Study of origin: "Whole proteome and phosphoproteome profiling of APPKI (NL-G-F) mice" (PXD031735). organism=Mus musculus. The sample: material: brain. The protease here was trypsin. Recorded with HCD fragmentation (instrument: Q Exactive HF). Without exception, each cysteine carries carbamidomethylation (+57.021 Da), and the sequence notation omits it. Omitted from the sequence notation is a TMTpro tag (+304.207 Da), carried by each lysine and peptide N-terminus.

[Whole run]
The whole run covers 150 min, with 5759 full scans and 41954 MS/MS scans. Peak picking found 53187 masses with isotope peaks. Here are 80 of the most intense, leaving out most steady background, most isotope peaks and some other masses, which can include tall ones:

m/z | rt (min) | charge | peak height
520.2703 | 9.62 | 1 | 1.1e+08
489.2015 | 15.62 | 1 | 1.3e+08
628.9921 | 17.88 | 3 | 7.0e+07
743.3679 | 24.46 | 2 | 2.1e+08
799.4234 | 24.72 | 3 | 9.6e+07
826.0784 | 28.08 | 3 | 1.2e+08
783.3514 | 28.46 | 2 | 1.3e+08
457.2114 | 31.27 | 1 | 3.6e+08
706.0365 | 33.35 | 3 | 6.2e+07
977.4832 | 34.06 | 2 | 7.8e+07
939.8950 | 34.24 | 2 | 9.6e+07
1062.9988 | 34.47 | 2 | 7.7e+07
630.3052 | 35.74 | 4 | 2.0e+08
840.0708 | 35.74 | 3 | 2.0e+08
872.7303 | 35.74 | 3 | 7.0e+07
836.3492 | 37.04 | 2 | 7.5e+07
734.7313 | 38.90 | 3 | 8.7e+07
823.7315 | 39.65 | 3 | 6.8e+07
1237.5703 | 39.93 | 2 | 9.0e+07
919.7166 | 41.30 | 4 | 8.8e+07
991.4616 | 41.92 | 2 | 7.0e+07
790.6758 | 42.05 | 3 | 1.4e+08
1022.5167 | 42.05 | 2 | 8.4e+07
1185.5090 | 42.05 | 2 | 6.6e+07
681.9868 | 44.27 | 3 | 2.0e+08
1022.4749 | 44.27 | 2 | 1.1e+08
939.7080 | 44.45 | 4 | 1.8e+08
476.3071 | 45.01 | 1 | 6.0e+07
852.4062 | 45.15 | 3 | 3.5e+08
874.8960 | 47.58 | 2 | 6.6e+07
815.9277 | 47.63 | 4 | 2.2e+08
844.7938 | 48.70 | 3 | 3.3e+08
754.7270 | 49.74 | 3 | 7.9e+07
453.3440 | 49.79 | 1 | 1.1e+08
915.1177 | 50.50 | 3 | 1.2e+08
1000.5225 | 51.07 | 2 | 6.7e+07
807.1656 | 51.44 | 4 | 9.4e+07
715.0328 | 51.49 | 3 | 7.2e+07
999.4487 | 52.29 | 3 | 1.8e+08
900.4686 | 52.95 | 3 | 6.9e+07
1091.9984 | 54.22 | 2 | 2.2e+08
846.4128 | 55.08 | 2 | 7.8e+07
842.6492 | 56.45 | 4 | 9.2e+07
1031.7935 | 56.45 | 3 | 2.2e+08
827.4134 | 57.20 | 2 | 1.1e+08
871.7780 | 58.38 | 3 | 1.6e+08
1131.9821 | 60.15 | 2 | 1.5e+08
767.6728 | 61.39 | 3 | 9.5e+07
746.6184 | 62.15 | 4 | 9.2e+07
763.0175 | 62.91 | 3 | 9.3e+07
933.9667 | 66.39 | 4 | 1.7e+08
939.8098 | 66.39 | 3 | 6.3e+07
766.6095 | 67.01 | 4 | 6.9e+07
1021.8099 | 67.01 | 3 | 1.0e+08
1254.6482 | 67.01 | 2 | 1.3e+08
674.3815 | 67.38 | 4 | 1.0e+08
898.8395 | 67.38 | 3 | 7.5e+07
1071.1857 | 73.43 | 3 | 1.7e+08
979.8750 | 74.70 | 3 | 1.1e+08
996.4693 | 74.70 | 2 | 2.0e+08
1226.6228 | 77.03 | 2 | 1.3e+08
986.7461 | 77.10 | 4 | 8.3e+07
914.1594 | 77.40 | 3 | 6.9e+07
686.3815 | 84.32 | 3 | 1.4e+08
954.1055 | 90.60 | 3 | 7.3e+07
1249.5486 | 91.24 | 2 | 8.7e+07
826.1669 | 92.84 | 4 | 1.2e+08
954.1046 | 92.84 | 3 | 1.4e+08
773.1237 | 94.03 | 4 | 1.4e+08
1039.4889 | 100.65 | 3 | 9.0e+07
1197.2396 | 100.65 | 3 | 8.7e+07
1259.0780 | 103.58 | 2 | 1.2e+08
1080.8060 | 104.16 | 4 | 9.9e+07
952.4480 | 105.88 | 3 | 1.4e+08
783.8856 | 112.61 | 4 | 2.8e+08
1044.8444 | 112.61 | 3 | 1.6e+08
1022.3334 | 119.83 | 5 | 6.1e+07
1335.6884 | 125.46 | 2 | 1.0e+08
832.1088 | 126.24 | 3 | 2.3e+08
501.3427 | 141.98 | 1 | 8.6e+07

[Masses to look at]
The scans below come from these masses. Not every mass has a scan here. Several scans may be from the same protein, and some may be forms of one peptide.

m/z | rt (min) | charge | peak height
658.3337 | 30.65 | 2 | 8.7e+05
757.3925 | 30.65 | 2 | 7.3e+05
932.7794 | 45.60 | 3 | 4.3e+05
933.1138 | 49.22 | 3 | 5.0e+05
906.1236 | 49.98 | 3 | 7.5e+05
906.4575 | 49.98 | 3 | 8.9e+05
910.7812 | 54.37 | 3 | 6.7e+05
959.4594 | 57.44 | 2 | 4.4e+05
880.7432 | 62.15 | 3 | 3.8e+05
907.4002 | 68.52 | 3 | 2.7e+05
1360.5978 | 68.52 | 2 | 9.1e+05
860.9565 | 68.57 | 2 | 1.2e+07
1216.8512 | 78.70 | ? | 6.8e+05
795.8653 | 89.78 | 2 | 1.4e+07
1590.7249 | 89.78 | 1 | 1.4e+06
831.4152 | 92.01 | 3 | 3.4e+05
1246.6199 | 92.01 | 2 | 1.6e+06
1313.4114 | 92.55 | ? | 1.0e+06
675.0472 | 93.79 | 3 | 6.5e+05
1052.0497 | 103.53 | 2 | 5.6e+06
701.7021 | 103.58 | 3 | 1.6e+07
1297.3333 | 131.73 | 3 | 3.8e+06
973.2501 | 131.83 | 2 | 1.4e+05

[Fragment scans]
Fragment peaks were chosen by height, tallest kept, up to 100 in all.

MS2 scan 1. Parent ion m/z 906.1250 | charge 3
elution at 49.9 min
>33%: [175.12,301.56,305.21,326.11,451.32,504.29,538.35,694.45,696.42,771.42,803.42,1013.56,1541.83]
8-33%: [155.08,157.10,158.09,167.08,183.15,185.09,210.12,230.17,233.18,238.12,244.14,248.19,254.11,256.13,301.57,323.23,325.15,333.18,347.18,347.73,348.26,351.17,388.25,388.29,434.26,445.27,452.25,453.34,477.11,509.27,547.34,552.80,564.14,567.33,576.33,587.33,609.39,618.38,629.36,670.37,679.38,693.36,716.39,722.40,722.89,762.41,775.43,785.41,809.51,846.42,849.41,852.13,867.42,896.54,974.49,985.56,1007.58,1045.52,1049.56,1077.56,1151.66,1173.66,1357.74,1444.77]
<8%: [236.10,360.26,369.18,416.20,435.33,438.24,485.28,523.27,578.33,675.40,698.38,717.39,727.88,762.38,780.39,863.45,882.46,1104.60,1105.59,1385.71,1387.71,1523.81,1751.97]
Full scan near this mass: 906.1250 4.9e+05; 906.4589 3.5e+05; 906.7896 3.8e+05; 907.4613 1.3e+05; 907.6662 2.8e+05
Matches:
1. M(+15.99)GPSSSPIPSPSPS(+79.97)PTDSKR (high, 98%)
Interpreted peaks:
mz,ion
175.12,y_1
694.45,y_3
803.42,b_6-CH4SO
771.42,y_12-H3PO4^2
1013.56,b_8-CH4SO
305.21,cleaved tag
1541.83,y_12-H3PO4
504.29,y_6^2
679.38,y_10-H3PO4^2
867.42,b_6
1173.66,y_8-H3PO4
347.73,y_3^2
587.33,y_8-H3PO4^2
849.41,b_6-H2O
452.25,b_1
509.27,b_2
1357.74,y_10-H3PO4
1077.56,b_8
693.36,b_4
445.27,b_2-CH4SO
1007.58,y_6
716.39,b_5-CH4SO
629.36,b_4-CH4SO
1049.56,a_8
158.09,y_1-NH3
1444.77,y_11-H3PO4
722.89,y_11-H3PO4^2
780.39,b_5
369.18,int PSPS
1751.97,y_14-H3PO4
762.38,b_5-H2O
578.33,a_3

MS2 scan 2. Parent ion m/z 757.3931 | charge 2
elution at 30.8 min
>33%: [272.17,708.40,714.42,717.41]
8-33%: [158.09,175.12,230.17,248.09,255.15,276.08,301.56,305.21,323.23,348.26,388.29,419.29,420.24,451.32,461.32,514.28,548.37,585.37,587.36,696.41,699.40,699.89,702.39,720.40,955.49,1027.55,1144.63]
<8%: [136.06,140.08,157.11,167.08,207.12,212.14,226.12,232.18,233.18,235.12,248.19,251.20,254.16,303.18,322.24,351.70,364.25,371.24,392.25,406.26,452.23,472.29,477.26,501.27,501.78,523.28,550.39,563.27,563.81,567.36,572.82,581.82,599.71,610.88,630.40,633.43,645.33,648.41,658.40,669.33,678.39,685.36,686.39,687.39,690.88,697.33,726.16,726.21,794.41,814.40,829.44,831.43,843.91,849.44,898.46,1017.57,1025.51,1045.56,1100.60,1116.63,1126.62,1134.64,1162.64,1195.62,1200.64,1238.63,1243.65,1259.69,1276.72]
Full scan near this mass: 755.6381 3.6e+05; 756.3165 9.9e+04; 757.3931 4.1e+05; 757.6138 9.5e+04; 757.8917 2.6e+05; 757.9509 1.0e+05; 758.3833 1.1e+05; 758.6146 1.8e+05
Matches:
1. RGS(+79.97)DELTVPR (high, 99%)
Interpreted peaks:
mz,ion
708.40,p-H3PO4^2
714.42,y_6
272.17,y_2
702.39,b_4-H3PO4
175.12,y_1
255.15,y_2-NH3
696.41,y_6-H2O
305.21,cleaved tag
585.37,y_5
461.32,b_1
587.36,b_3-H3PO4
955.49,y_9-H3PO4
158.09,y_1-NH3
1144.63,b_8-H3PO4
371.24,y_3
472.29,y_4
523.28,b_7-H3PO4^2
1045.56,b_7-H3PO4
254.16,y_2-H2O
829.44,y_7
831.43,b_5-H3PO4
567.36,y_5-H2O
572.82,b_8-H3PO4^2
898.46,y_8-H3PO4
157.11,y_1-H2O
563.27,b_7-H2O^2

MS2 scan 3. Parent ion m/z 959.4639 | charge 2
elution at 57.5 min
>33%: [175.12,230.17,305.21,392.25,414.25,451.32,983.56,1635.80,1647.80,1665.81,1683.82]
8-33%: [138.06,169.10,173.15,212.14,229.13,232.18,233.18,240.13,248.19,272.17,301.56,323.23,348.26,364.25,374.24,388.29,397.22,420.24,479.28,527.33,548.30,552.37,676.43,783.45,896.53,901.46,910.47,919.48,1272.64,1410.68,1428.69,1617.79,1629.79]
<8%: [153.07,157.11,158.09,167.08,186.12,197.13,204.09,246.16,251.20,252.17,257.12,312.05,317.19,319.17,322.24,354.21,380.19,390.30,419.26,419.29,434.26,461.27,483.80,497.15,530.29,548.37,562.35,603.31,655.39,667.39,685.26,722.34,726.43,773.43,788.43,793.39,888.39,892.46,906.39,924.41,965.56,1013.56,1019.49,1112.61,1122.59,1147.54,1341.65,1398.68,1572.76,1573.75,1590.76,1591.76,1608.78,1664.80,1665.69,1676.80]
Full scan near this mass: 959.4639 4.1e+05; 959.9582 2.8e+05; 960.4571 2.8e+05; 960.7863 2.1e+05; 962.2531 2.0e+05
Matches:
1. SSS(+79.97)CESLGAQLPAAR (fairly high, 90%)
Interpreted peaks:
mz,ion
392.25,b_1
305.21,cleaved tag
175.12,y_1
414.25,y_4
983.56,y_10
783.45,y_8
397.22,y_4-NH3
910.47,p-H3PO4^2
364.25,a_1
1272.64,y_12
548.30,b_3-H3PO4
479.28,b_2
527.33,y_5
896.53,y_9
240.13,int PAA
229.13,y_2-NH3
1428.69,y_14-H3PO4
924.41,b_6-H3PO4
655.39,y_6
158.09,y_1-NH3
257.12,int GAQ
726.43,y_7
157.11,y_1-H2O
461.27,b_2-H2O
1341.65,y_13-H3PO4
1112.61,y_11
246.16,y_2
965.56,y_10-H2O
317.19,y_3

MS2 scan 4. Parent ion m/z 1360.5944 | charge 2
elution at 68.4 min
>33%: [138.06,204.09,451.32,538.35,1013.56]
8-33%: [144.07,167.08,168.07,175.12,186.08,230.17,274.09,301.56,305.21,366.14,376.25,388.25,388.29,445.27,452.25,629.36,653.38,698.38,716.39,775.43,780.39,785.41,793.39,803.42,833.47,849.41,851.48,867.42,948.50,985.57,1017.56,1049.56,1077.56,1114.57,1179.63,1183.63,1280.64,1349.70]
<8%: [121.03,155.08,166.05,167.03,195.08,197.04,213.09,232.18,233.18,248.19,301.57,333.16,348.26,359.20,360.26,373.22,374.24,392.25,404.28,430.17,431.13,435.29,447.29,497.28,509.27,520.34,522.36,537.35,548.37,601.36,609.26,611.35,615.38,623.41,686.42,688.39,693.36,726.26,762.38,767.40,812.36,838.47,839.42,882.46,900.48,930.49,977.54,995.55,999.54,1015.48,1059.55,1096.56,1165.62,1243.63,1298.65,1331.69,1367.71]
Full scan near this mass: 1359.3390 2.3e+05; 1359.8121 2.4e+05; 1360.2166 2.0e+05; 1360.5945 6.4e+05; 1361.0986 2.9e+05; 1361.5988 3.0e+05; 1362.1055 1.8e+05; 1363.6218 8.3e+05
Compared with scan 1, this peptide measures about 3.82 Da heavier. Shared peaks include that scan's b_1, b_2, b_4, b_5, b_6 and b_8.
Matches:
1. M(+15.99)GPSSSPIPS(+79.97)PS(+79.97)PS(+79.97)PTDSK (fairly high, 95%)
Interpreted peaks:
mz,ion
538.35,y_2
1013.56,b_8-CH4SO
451.32,y_1
851.48,y_5
305.21,cleaved tag
803.42,b_6-CH4SO
1077.56,b_8
1017.56,y_7-H3PO4
867.42,b_6
452.25,b_1
1049.56,a_8
849.41,b_6-H2O
716.39,b_5-CH4SO
445.27,b_2-CH4SO
780.39,b_5
629.36,b_4-CH4SO
833.47,y_5-H2O
653.38,y_3
693.36,b_4
509.27,b_2
762.38,b_5-H2O
1059.55,b_8-H2O
520.34,y_2-H2O
839.42,a_6
1243.63,b_10-H3PO4
900.48,b_7-CH4SO

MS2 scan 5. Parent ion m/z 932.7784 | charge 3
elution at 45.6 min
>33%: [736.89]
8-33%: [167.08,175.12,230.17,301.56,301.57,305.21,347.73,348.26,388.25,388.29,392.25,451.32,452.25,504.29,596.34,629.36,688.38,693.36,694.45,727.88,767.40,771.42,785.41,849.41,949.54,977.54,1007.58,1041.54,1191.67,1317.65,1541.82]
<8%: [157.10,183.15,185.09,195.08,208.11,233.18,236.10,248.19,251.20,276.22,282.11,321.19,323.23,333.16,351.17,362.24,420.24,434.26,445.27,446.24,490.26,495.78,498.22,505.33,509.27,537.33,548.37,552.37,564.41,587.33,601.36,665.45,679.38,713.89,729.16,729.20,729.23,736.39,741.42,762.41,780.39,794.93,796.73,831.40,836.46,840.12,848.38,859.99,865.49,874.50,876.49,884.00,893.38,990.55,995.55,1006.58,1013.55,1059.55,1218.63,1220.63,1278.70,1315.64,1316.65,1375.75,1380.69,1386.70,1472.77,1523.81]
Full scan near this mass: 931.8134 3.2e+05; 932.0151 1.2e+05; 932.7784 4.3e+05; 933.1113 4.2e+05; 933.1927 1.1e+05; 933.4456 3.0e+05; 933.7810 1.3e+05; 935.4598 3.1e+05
Against scan 1, this peptide measures about 79.96 Da heavier. Shared peaks include scan 1's b_2, b_4, b_5, y_1, y_3, y_3^2, y_6 and y_6^2.
Matches:
1. M(+15.99)GPSSS(+79.97)PIPS(+79.97)PSPSPTDSKR (high, 98%)
Interpreted peaks:
mz,ion
596.34,y_8^2
771.42,y_12-H3PO4^2
305.21,cleaved tag
694.45,y_3
629.36,b_4-CH4SO
688.38,y_10^2
849.41,b_6-H3PO4
693.36,b_4
1541.82,y_12-H3PO4
175.12,y_1
1007.58,y_6
347.73,y_3^2
452.25,b_1
1191.67,y_8
504.29,y_6^2
509.27,b_2
445.27,b_2-CH4SO
1375.75,y_10
679.38,y_10-H2O^2
1278.70,y_9
498.22,int PSPTD
780.39,b_5
990.55,y_6-NH3
876.49,y_14-H3PO4^2
1059.55,b_8-H3PO4
495.78,y_6-NH3^2
587.33,y_8-H2O^2

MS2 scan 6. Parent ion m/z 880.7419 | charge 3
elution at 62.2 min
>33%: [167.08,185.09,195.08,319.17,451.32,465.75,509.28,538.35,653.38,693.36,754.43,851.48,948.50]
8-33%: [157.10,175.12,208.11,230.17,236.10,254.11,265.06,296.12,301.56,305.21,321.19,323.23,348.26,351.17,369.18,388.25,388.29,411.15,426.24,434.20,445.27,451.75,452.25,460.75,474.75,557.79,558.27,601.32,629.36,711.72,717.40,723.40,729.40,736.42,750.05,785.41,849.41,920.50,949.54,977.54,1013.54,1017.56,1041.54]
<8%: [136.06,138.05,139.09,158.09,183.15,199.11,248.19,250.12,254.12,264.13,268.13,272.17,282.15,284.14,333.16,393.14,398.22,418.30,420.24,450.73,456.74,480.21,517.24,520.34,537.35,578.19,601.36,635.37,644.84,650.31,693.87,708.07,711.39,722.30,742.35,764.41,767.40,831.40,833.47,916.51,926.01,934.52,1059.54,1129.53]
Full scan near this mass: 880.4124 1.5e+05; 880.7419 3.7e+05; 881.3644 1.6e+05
Relative to scan 4, the neutral mass is about 79.97 Da lighter. Shared peaks include that scan's b_1, b_4, y_1, y_2, y_3 and y_5.
Matches:
1. M(+15.99)GPSSS(+79.97)PIPSPSPS(+79.97)PTDSK (fairly high, 85%)
2. M(+15.99)GPSS(+79.97)SPIPSPSPS(+79.97)PTDSK (very low, 15%)
These differ only in where the modification sits.
Interpreted peaks, taking the likeliest candidate:
mz,ion
538.35,y_2
451.32,y_1
851.48,y_5
653.38,y_3
693.36,b_4
509.28,y_7-H3PO4^2
754.43,y_4
305.21,cleaved tag
460.75,y_6-H3PO4^2
601.32,y_9-H3PO4^2
629.36,b_4-CH4SO
849.41,b_6-H3PO4
1017.56,y_7-H3PO4
426.24,y_5^2
452.25,b_1
558.27,y_7^2
369.18,int PSPS
920.50,y_6-H3PO4
736.42,y_4-H2O
445.27,b_2-CH4SO
833.47,y_5-H2O
1059.54,b_8-H3PO4
282.15,int PSP
578.19,int PS(+79.97)PTD
742.35,y_11^2
264.13,int PSP-H2O
635.37,y_3-H2O
520.34,y_2-H2O
650.31,y_9^2
644.84,y_10-H3PO4^2

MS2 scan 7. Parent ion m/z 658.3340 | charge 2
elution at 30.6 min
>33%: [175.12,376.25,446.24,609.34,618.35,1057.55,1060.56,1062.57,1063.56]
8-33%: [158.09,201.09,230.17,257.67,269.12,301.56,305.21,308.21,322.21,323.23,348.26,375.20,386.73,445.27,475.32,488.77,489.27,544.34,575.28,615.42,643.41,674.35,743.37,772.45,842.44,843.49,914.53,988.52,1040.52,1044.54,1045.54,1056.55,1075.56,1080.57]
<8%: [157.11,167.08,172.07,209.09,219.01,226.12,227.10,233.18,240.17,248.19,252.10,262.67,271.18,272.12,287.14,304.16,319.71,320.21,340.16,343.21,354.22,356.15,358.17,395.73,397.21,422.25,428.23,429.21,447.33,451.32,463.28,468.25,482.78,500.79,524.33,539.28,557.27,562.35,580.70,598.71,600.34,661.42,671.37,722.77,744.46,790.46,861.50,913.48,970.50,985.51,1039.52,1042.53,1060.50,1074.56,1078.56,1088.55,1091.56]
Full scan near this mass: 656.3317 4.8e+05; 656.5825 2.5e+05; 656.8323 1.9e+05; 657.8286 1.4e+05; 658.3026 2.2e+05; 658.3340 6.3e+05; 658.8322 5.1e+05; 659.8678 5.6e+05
Matches:
1. AVS(+79.97)VEAAER (high, 99%)
Interpreted peaks:
mz,ion
175.12,y_1
609.34,p-H3PO4^2
446.24,y_4
376.25,b_1
772.45,b_5-H3PO4
348.26,a_1
544.34,b_3-H3PO4
305.21,cleaved tag
674.35,y_6
643.41,b_4-H3PO4
158.09,y_1-NH3
475.32,b_2
842.44,y_8-H3PO4
843.49,b_6-H3PO4
743.37,y_7-H3PO4
375.20,y_3
914.53,b_7-H3PO4
201.09,int EA
575.28,y_5
429.21,y_4-NH3
287.14,y_2-NH3
358.17,y_3-NH3
157.11,y_1-H2O
304.16,y_2
447.33,a_2
272.12,int EAA
428.23,y_4-H2O
557.27,y_5-H2O

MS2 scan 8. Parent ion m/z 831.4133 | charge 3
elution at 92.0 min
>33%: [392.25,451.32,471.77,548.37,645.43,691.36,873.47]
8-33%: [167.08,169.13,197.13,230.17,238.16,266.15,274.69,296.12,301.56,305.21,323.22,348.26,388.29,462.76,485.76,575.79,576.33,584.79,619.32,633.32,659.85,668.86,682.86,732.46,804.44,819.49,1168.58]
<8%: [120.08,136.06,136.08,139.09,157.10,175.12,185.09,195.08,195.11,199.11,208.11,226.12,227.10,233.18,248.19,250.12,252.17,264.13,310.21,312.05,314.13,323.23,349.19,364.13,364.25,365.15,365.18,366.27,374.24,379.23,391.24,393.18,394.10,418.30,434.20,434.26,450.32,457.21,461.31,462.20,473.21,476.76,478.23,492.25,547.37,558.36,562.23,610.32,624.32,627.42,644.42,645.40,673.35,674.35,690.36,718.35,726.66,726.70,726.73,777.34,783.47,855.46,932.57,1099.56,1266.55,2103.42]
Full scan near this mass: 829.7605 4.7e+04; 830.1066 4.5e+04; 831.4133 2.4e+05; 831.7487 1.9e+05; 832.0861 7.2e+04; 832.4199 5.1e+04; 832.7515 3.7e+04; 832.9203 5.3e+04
Matches:
1. SPSDLS(+79.97)PES(+79.97)PVLSSPPK (high, 99%)
Interpreted peaks:
mz,ion
645.43,y_3
451.32,y_1
548.37,y_2
691.36,b_4
873.47,b_6-H3PO4
392.25,b_1
169.13,int PV-CO
323.22,y_3^2
732.46,y_4
305.21,cleaved tag
197.13,int PV
274.69,y_2^2
804.44,b_5
819.49,y_5
167.08,int PS-H2O
576.33,b_3
932.57,y_6
157.10,int PS-CO
364.13,int S(+79.97)PV
627.42,y_3-H2O
364.25,a_1
394.10,int S(+79.97)PE
185.09,int PS
1266.55,b_9-H3PO4
461.31,a_2
310.21,int PVL
1099.56,b_8-H3PO4
673.35,b_4-H2O
227.10,int PE
199.11,int PE-CO
195.11,int PP

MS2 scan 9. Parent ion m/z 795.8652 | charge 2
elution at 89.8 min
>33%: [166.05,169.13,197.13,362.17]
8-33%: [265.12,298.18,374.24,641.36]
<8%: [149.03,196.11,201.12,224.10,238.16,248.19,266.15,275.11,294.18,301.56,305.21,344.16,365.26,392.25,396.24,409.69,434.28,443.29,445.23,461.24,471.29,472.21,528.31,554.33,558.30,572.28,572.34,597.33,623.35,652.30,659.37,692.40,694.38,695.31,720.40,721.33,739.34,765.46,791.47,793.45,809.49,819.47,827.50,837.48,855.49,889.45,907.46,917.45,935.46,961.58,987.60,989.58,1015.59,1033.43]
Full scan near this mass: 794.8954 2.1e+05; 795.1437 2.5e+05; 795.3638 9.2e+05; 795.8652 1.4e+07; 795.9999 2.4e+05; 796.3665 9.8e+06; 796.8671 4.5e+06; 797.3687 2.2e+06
Matches:
1. S(+79.97)PTS(+79.97)PVPVPVM(+15.99) (fairly high, 95%)
Interpreted peaks:
mz,ion
362.17,y_3
166.05,y_1
169.13,int PV-CO
197.13,int PV
265.12,y_2
298.18,y_3-CH4SO
558.30,y_5
201.12,y_2-CH4SO
739.34,b_4-H3PO4
652.30,b_3-H2O
935.46,b_6-H3PO4
344.16,y_3-H2O
294.18,int PVP
572.34,b_3-H3PO4
461.24,y_4
472.21,b_1
305.21,cleaved tag
471.29,b_2-H3PO4
1033.43,b_6

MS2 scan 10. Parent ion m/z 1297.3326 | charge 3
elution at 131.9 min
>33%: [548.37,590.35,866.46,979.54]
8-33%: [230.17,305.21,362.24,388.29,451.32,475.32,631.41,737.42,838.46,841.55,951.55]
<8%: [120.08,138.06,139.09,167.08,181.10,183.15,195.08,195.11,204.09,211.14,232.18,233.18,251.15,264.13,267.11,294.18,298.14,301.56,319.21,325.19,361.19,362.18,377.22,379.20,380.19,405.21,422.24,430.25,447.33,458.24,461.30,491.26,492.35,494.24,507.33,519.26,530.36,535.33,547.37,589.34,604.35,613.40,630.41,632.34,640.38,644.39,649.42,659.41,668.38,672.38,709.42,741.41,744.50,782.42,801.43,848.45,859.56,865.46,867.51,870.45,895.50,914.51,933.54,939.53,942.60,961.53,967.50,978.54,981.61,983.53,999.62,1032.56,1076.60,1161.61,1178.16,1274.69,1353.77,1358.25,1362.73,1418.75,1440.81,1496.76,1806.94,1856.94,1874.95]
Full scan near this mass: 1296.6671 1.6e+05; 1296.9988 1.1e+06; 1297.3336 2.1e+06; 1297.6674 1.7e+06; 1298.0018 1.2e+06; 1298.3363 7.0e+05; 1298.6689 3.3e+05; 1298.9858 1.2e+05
Matches:
1. GLDFEIPPPS(+79.97)PPLNLHELSGPAEGTPLT(+79.97)PK selected as M+1 (fairly high, 90%)
2. GLDFEIPPPS(+79.97)PPLNLHELSGPAEGT(+79.97)PLTPK selected as M+1 (very low, 5%)
These differ only in where the modification sits.
Interpreted peaks, taking the likeliest candidate:
mz,ion
866.46,b_5
548.37,y_2
590.35,b_3
979.54,b_6
631.41,y_3-H3PO4
841.55,y_5-H3PO4
737.42,b_4
838.46,a_5
451.32,y_1
362.24,b_1
951.55,a_6
305.21,cleaved tag
475.32,b_2
709.42,a_4
447.33,a_2
961.53,b_6-H2O
422.24,int PPLN
1076.60,b_7
535.33,int PPLNL
672.38,int PPLNLH
744.50,y_4-H3PO4
848.45,b_5-H2O
999.62,y_7-H3PO4
530.36,y_2-H2O
267.11,int HE
183.15,int IP-CO
195.11,int PP
325.19,int PLN
362.18,int LHE-H2O
211.14,int IP
1353.77,y_11-H3PO4
939.53,y_5
251.15,int LH
380.19,int LHE
120.08,Imm-F
494.24,int NLHE
942.60,y_6-H3PO4
1440.81,y_12-H3PO4
298.14,int PAE

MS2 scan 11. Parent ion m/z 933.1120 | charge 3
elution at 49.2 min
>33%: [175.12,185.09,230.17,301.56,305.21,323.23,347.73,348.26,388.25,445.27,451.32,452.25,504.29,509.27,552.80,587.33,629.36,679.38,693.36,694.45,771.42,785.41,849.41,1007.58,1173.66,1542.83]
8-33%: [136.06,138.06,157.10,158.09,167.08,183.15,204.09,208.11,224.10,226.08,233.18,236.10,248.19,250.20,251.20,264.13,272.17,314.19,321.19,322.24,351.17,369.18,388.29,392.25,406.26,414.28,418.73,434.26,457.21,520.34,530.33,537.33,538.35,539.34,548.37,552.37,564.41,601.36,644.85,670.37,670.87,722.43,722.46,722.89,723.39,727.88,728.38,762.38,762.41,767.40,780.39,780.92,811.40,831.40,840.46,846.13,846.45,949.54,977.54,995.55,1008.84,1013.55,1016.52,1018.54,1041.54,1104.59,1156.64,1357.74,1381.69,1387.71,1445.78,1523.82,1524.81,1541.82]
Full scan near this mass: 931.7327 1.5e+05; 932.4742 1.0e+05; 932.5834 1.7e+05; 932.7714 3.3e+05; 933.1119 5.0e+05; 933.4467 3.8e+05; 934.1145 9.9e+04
Matches:
1. M(+15.99)GPSSS(+79.97)PIPSPSPS(+79.97)PTDSKR selected as M+1 (fairly high, 95%)
Interpreted peaks:
mz,ion
694.45,y_3
587.33,y_8-H3PO4^2
771.42,y_12-H3PO4^2
504.29,y_6^2
679.38,y_10-H3PO4^2
305.21,cleaved tag
629.36,b_4-CH4SO
1173.66,y_8-H3PO4
175.12,y_1
347.73,y_3^2
849.41,b_6-H3PO4
693.36,b_4
509.27,b_2
452.25,b_1
1542.83,y_12-H3PO4 13C
1007.58,y_6
445.27,b_2-CH4SO
1357.74,y_10-H3PO4
1541.82,y_12-H3PO4
723.39,y_11-H3PO4^2 13C
722.89,y_11-H3PO4^2
369.18,int PSPS
762.38,b_5-H2O
158.09,y_1-NH3
811.40,y_12-H2O^2
780.39,b_5

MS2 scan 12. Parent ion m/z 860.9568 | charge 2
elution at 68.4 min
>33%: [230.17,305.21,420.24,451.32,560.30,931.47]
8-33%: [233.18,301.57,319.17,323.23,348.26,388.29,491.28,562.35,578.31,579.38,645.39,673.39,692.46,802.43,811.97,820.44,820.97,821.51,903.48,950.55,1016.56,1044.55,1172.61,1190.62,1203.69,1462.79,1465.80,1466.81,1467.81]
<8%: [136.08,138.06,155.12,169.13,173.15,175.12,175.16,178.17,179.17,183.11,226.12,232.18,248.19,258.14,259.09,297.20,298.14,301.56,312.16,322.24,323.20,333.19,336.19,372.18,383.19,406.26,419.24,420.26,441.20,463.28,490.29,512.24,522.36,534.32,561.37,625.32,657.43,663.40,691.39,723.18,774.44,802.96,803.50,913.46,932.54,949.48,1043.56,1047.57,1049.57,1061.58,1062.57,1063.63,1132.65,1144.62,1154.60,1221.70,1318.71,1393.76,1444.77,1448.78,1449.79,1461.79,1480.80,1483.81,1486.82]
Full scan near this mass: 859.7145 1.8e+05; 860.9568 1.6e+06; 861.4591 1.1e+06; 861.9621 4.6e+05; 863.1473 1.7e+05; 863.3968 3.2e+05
Matches:
1. DAS(+79.97)LEELQK (high, 99%)
Interpreted peaks:
mz,ion
420.24,b_1
451.32,y_1
560.30,b_3-H3PO4
305.21,cleaved tag
931.47,b_6-H3PO4
579.38,y_2
802.43,b_5-H3PO4
692.46,y_3
811.97,p-H3PO4^2
1044.55,b_7-H3PO4
673.39,b_4-H3PO4
491.28,b_2
562.35,y_2-NH3
821.51,y_4
1172.61,b_8-H3PO4
1203.69,y_8-H3PO4
950.55,y_5
561.37,y_2-H2O
803.50,y_4-H2O
1132.65,y_7-H3PO4
1063.63,y_6
463.28,a_2
932.54,y_5-H2O
372.18,int LEE
259.09,int EE

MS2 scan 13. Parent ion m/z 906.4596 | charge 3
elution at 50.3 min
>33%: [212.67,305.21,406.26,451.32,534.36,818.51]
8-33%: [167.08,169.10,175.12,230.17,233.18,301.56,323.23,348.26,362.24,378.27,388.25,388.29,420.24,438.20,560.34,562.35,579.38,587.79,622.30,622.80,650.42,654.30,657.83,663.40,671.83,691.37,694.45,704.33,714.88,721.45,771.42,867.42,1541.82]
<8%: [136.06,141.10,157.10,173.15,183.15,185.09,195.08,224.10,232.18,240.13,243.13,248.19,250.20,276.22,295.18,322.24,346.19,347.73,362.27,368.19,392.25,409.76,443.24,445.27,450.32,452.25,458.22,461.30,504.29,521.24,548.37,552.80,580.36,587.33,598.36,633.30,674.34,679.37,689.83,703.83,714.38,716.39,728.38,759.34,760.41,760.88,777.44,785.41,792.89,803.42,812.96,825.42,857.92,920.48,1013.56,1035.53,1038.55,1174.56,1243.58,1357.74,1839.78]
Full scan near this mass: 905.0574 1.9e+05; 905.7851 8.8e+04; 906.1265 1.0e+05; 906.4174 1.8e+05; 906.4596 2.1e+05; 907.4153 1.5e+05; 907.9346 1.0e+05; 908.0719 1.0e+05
Matches:
1. M(+15.99)GPSSSPIPSPSPS(+79.97)PTDSKR selected as M+1 (medium, 80%)
2. M(+15.99)GPSSSPIPSPS(+79.97)PSPTDSKR selected as M+1 (very low, 5%)
3. M(+15.99)GPSSSPIPSPSPSPT(+79.97)DSKR selected as M+1 (very low, 5%)
These differ only in where the modification sits.
Interpreted peaks, taking the likeliest candidate:
mz,ion
305.21,cleaved tag
587.79,y_7^2
175.12,y_1
694.45,y_3
771.42,y_12-H3PO4^2
867.42,b_6
1541.82,y_12-H3PO4
1013.56,b_8-CH4SO
803.42,b_6-CH4SO
445.27,b_2-CH4SO
504.29,y_6^2
587.33,y_8-H3PO4^2
1357.74,y_10-H3PO4
679.37,y_10-H3PO4^2
452.25,b_1
716.39,b_5-CH4SO
347.73,y_3^2

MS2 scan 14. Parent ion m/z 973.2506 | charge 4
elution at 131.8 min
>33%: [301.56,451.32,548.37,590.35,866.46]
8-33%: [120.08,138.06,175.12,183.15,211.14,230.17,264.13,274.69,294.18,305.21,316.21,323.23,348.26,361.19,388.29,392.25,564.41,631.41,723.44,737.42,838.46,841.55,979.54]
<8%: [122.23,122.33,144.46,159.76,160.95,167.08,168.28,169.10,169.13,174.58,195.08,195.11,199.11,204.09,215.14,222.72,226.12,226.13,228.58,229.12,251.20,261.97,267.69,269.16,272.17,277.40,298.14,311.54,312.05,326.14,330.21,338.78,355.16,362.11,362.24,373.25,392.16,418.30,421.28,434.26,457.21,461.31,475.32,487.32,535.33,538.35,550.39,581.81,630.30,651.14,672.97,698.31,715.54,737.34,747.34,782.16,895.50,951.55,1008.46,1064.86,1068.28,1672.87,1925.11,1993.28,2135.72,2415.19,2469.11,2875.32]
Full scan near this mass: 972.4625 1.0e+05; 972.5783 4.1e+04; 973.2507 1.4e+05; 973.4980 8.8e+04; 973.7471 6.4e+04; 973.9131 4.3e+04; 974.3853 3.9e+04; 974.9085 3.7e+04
Matches:
1. GLDFEIPPPS(+79.97)PPLNLHELSGPAEGTPLT(+79.97)PK selected as M+1 (very low, 35%)
2. GLDFEIPPPSPPLNLHELSGPAEGT(+79.97)PLT(+79.97)PK selected as M+1 (very low, 35%)
3. GLDFEIPPPSPPLNLHELS(+79.97)GPAEGTPLT(+79.97)PK selected as M+1 (very low, 15%)
These differ only in where the modification sits.
Interpreted peaks, taking the likeliest candidate:
mz,ion
548.37,y_2
866.46,b_5
451.32,y_1
590.35,b_3
979.54,b_6
737.42,b_4
305.21,cleaved tag
631.41,y_3-H3PO4
274.69,y_2^2
841.55,y_5-H3PO4
120.08,Imm-F
183.15,int IP-CO
838.46,a_5
211.14,int IP
316.21,y_3-H3PO4^2
226.12,int GPA
392.16,int PLT(+79.97)
475.32,b_2
421.28,y_5-H3PO4^2
951.55,a_6
362.11,int PPS(+79.97)
535.33,int PPLNL
229.12,int LD
362.24,b_1
169.10,int PA
199.11,int TP
195.11,int PP
355.16,int GPAE
298.14,int PAE

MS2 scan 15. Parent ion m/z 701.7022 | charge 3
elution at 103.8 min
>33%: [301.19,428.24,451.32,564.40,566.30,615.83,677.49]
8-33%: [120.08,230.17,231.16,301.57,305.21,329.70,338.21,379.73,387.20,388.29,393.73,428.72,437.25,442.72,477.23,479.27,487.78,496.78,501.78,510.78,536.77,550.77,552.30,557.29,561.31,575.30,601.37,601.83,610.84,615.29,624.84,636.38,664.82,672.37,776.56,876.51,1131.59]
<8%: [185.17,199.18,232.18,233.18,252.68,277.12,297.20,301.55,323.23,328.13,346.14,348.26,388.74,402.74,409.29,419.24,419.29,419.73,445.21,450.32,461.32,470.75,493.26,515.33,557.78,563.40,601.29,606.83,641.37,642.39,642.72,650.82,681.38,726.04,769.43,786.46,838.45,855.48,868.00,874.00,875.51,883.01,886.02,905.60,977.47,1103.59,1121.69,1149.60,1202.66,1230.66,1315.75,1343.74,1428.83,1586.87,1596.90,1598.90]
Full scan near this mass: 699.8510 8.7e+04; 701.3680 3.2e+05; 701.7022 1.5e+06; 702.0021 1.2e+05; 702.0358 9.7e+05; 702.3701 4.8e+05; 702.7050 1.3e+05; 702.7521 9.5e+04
Matches:
1. RAS(+79.97)GQS(+79.97)FEVILK (high, 99%)
Interpreted peaks:
mz,ion
451.32,y_1
564.40,y_2
677.49,y_3
301.19,b_3-H3PO4^2
615.29,b_8-H3PO4^2
442.72,b_5^2
305.21,cleaved tag
776.56,y_4
393.73,b_5-H3PO4^2
477.23,b_6-H3PO4^2
329.70,b_4-H3PO4^2
601.37,b_3-H3PO4
231.16,b_1^2
550.77,b_7-H3PO4^2
664.82,b_9-H3PO4^2
120.08,Imm-F
461.32,b_1
786.46,b_5-H3PO4
905.60,y_5
515.33,b_2-NH3
1121.69,y_7-H3PO4

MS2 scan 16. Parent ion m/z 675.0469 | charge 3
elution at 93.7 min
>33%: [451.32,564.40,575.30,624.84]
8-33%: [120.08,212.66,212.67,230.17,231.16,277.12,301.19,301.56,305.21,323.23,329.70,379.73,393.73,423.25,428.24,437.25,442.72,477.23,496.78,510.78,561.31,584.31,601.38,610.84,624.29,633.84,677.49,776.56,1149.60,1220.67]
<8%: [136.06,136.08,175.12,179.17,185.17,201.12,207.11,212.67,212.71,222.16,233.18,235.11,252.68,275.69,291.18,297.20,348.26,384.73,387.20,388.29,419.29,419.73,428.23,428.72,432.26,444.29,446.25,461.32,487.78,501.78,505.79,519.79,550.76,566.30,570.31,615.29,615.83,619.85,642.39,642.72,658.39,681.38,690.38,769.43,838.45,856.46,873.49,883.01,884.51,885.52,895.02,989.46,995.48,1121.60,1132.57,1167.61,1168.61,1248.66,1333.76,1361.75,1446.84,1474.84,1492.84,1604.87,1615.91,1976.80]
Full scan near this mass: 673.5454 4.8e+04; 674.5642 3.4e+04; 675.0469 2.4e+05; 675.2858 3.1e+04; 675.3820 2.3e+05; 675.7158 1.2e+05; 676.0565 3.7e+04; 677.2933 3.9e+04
Compared with scan 15, this peptide measures about 79.97 Da lighter. The peaks in common include that scan's b_1, b_1^2, b_5^2, y_1, y_2, y_3 and y_4.
Matches:
1. RAS(+79.97)GQSFEVILK (high, 99%)
Interpreted peaks:
mz,ion
451.32,y_1
564.40,y_2
575.30,b_8-H3PO4^2
624.84,b_9-H3PO4^2
301.19,b_3-H3PO4^2
677.49,y_3
1149.60,b_8-H3PO4
305.21,cleaved tag
120.08,Imm-F
624.29,b_8^2
601.38,b_3-H3PO4
437.25,b_6-H3PO4^2
329.70,b_4-H3PO4^2
231.16,b_1^2
776.56,y_4
510.78,b_7-H3PO4^2
393.73,b_5-H3PO4^2
477.23,b_6-H2O^2
442.72,b_5^2
277.12,int FE
207.11,int SF-CO
873.49,b_6-H3PO4
1361.75,b_10-H3PO4
1474.84,b_11-H3PO4
681.38,b_10-H3PO4^2
642.72,p-H3PO4^3 13C
1248.66,b_9-H3PO4
461.32,b_1
550.76,b_7-H2O^2
615.29,b_8-H2O^2
235.11,int SF
658.39,b_4-H3PO4
642.39,p-H3PO4^3

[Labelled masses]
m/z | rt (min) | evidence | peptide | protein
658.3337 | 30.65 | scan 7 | AVS(+79.97)VEAAER | Srcin1
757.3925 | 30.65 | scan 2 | RGS(+79.97)DELTVPR | Srcin1
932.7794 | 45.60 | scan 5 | M(+15.99)GPSSS(+79.97)PIPS(+79.97)PSPSPTDSKR | Prkcg
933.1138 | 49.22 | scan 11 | M(+15.99)GPSSS(+79.97)PIPSPSPS(+79.97)PTDSKR selected as M+1 | Prkcg
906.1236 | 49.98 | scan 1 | M(+15.99)GPSSSPIPSPSPS(+79.97)PTDSKR | Prkcg
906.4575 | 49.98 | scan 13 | M(+15.99)GPSSSPIPSPSPS(+79.97)PTDSKR selected as M+1 (site uncertain) | Prkcg
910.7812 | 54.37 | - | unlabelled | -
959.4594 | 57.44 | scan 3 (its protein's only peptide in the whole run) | SSS(+79.97)CESLGAQLPAAR | Mtmr2 (rests on one peptide)
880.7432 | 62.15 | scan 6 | M(+15.99)GPSSS(+79.97)PIPSPSPS(+79.97)PTDSK (site uncertain) | Prkcg
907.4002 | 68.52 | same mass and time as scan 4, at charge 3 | M(+15.99)GPSSSPIPS(+79.97)PS(+79.97)PS(+79.97)PTDSK | Prkcg
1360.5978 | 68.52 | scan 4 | M(+15.99)GPSSSPIPS(+79.97)PS(+79.97)PS(+79.97)PTDSK | Prkcg
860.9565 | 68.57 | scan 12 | DAS(+79.97)LEELQK | Stmn3
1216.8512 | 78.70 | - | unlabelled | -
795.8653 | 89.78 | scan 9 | S(+79.97)PTS(+79.97)PVPVPVM(+15.99) | Prkcg
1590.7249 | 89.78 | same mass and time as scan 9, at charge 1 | S(+79.97)PTS(+79.97)PVPVPVM(+15.99) | Prkcg
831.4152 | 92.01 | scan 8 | SPSDLS(+79.97)PES(+79.97)PVLSSPPK | Stmn3
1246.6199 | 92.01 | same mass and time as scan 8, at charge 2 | SPSDLS(+79.97)PES(+79.97)PVLSSPPK | Stmn3
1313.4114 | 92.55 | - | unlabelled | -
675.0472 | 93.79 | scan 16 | RAS(+79.97)GQSFEVILK | Stmn3
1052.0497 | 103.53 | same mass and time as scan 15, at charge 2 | RAS(+79.97)GQS(+79.97)FEVILK | Stmn3
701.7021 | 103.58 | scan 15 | RAS(+79.97)GQS(+79.97)FEVILK | Stmn3
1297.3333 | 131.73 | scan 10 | GLDFEIPPPS(+79.97)PPLNLHELSGPAEGTPLT(+79.97)PK selected as M+1 (site uncertain) | Srcin1
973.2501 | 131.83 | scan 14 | GLDFEIPPPS(+79.97)PPLNLHELSGPAEGTPLT(+79.97)PK selected as M+1 (site uncertain) | Srcin1

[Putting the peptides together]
- Scans 1, 4, 5, 6, 9, 11 and 13: 3 peptides of Protein kinase C gamma type (Prkcg, P63318). These scans cover residues 317-336 and 687-697 of its 697 residues.
- Scans 2, 7, 10 and 14: 3 peptides of SRC kinase signaling inhibitor 1 (Srcin1, Q9QWI6). These scans cover residues 924-953, 972-980 and 1052-1061 of its 1250 residues.
- Scans 8, 12, 15 and 16: 3 peptides of Stathmin-3 (Stmn3, O70166). These scans cover residues 48-76 and 79-87 of its 180 residues.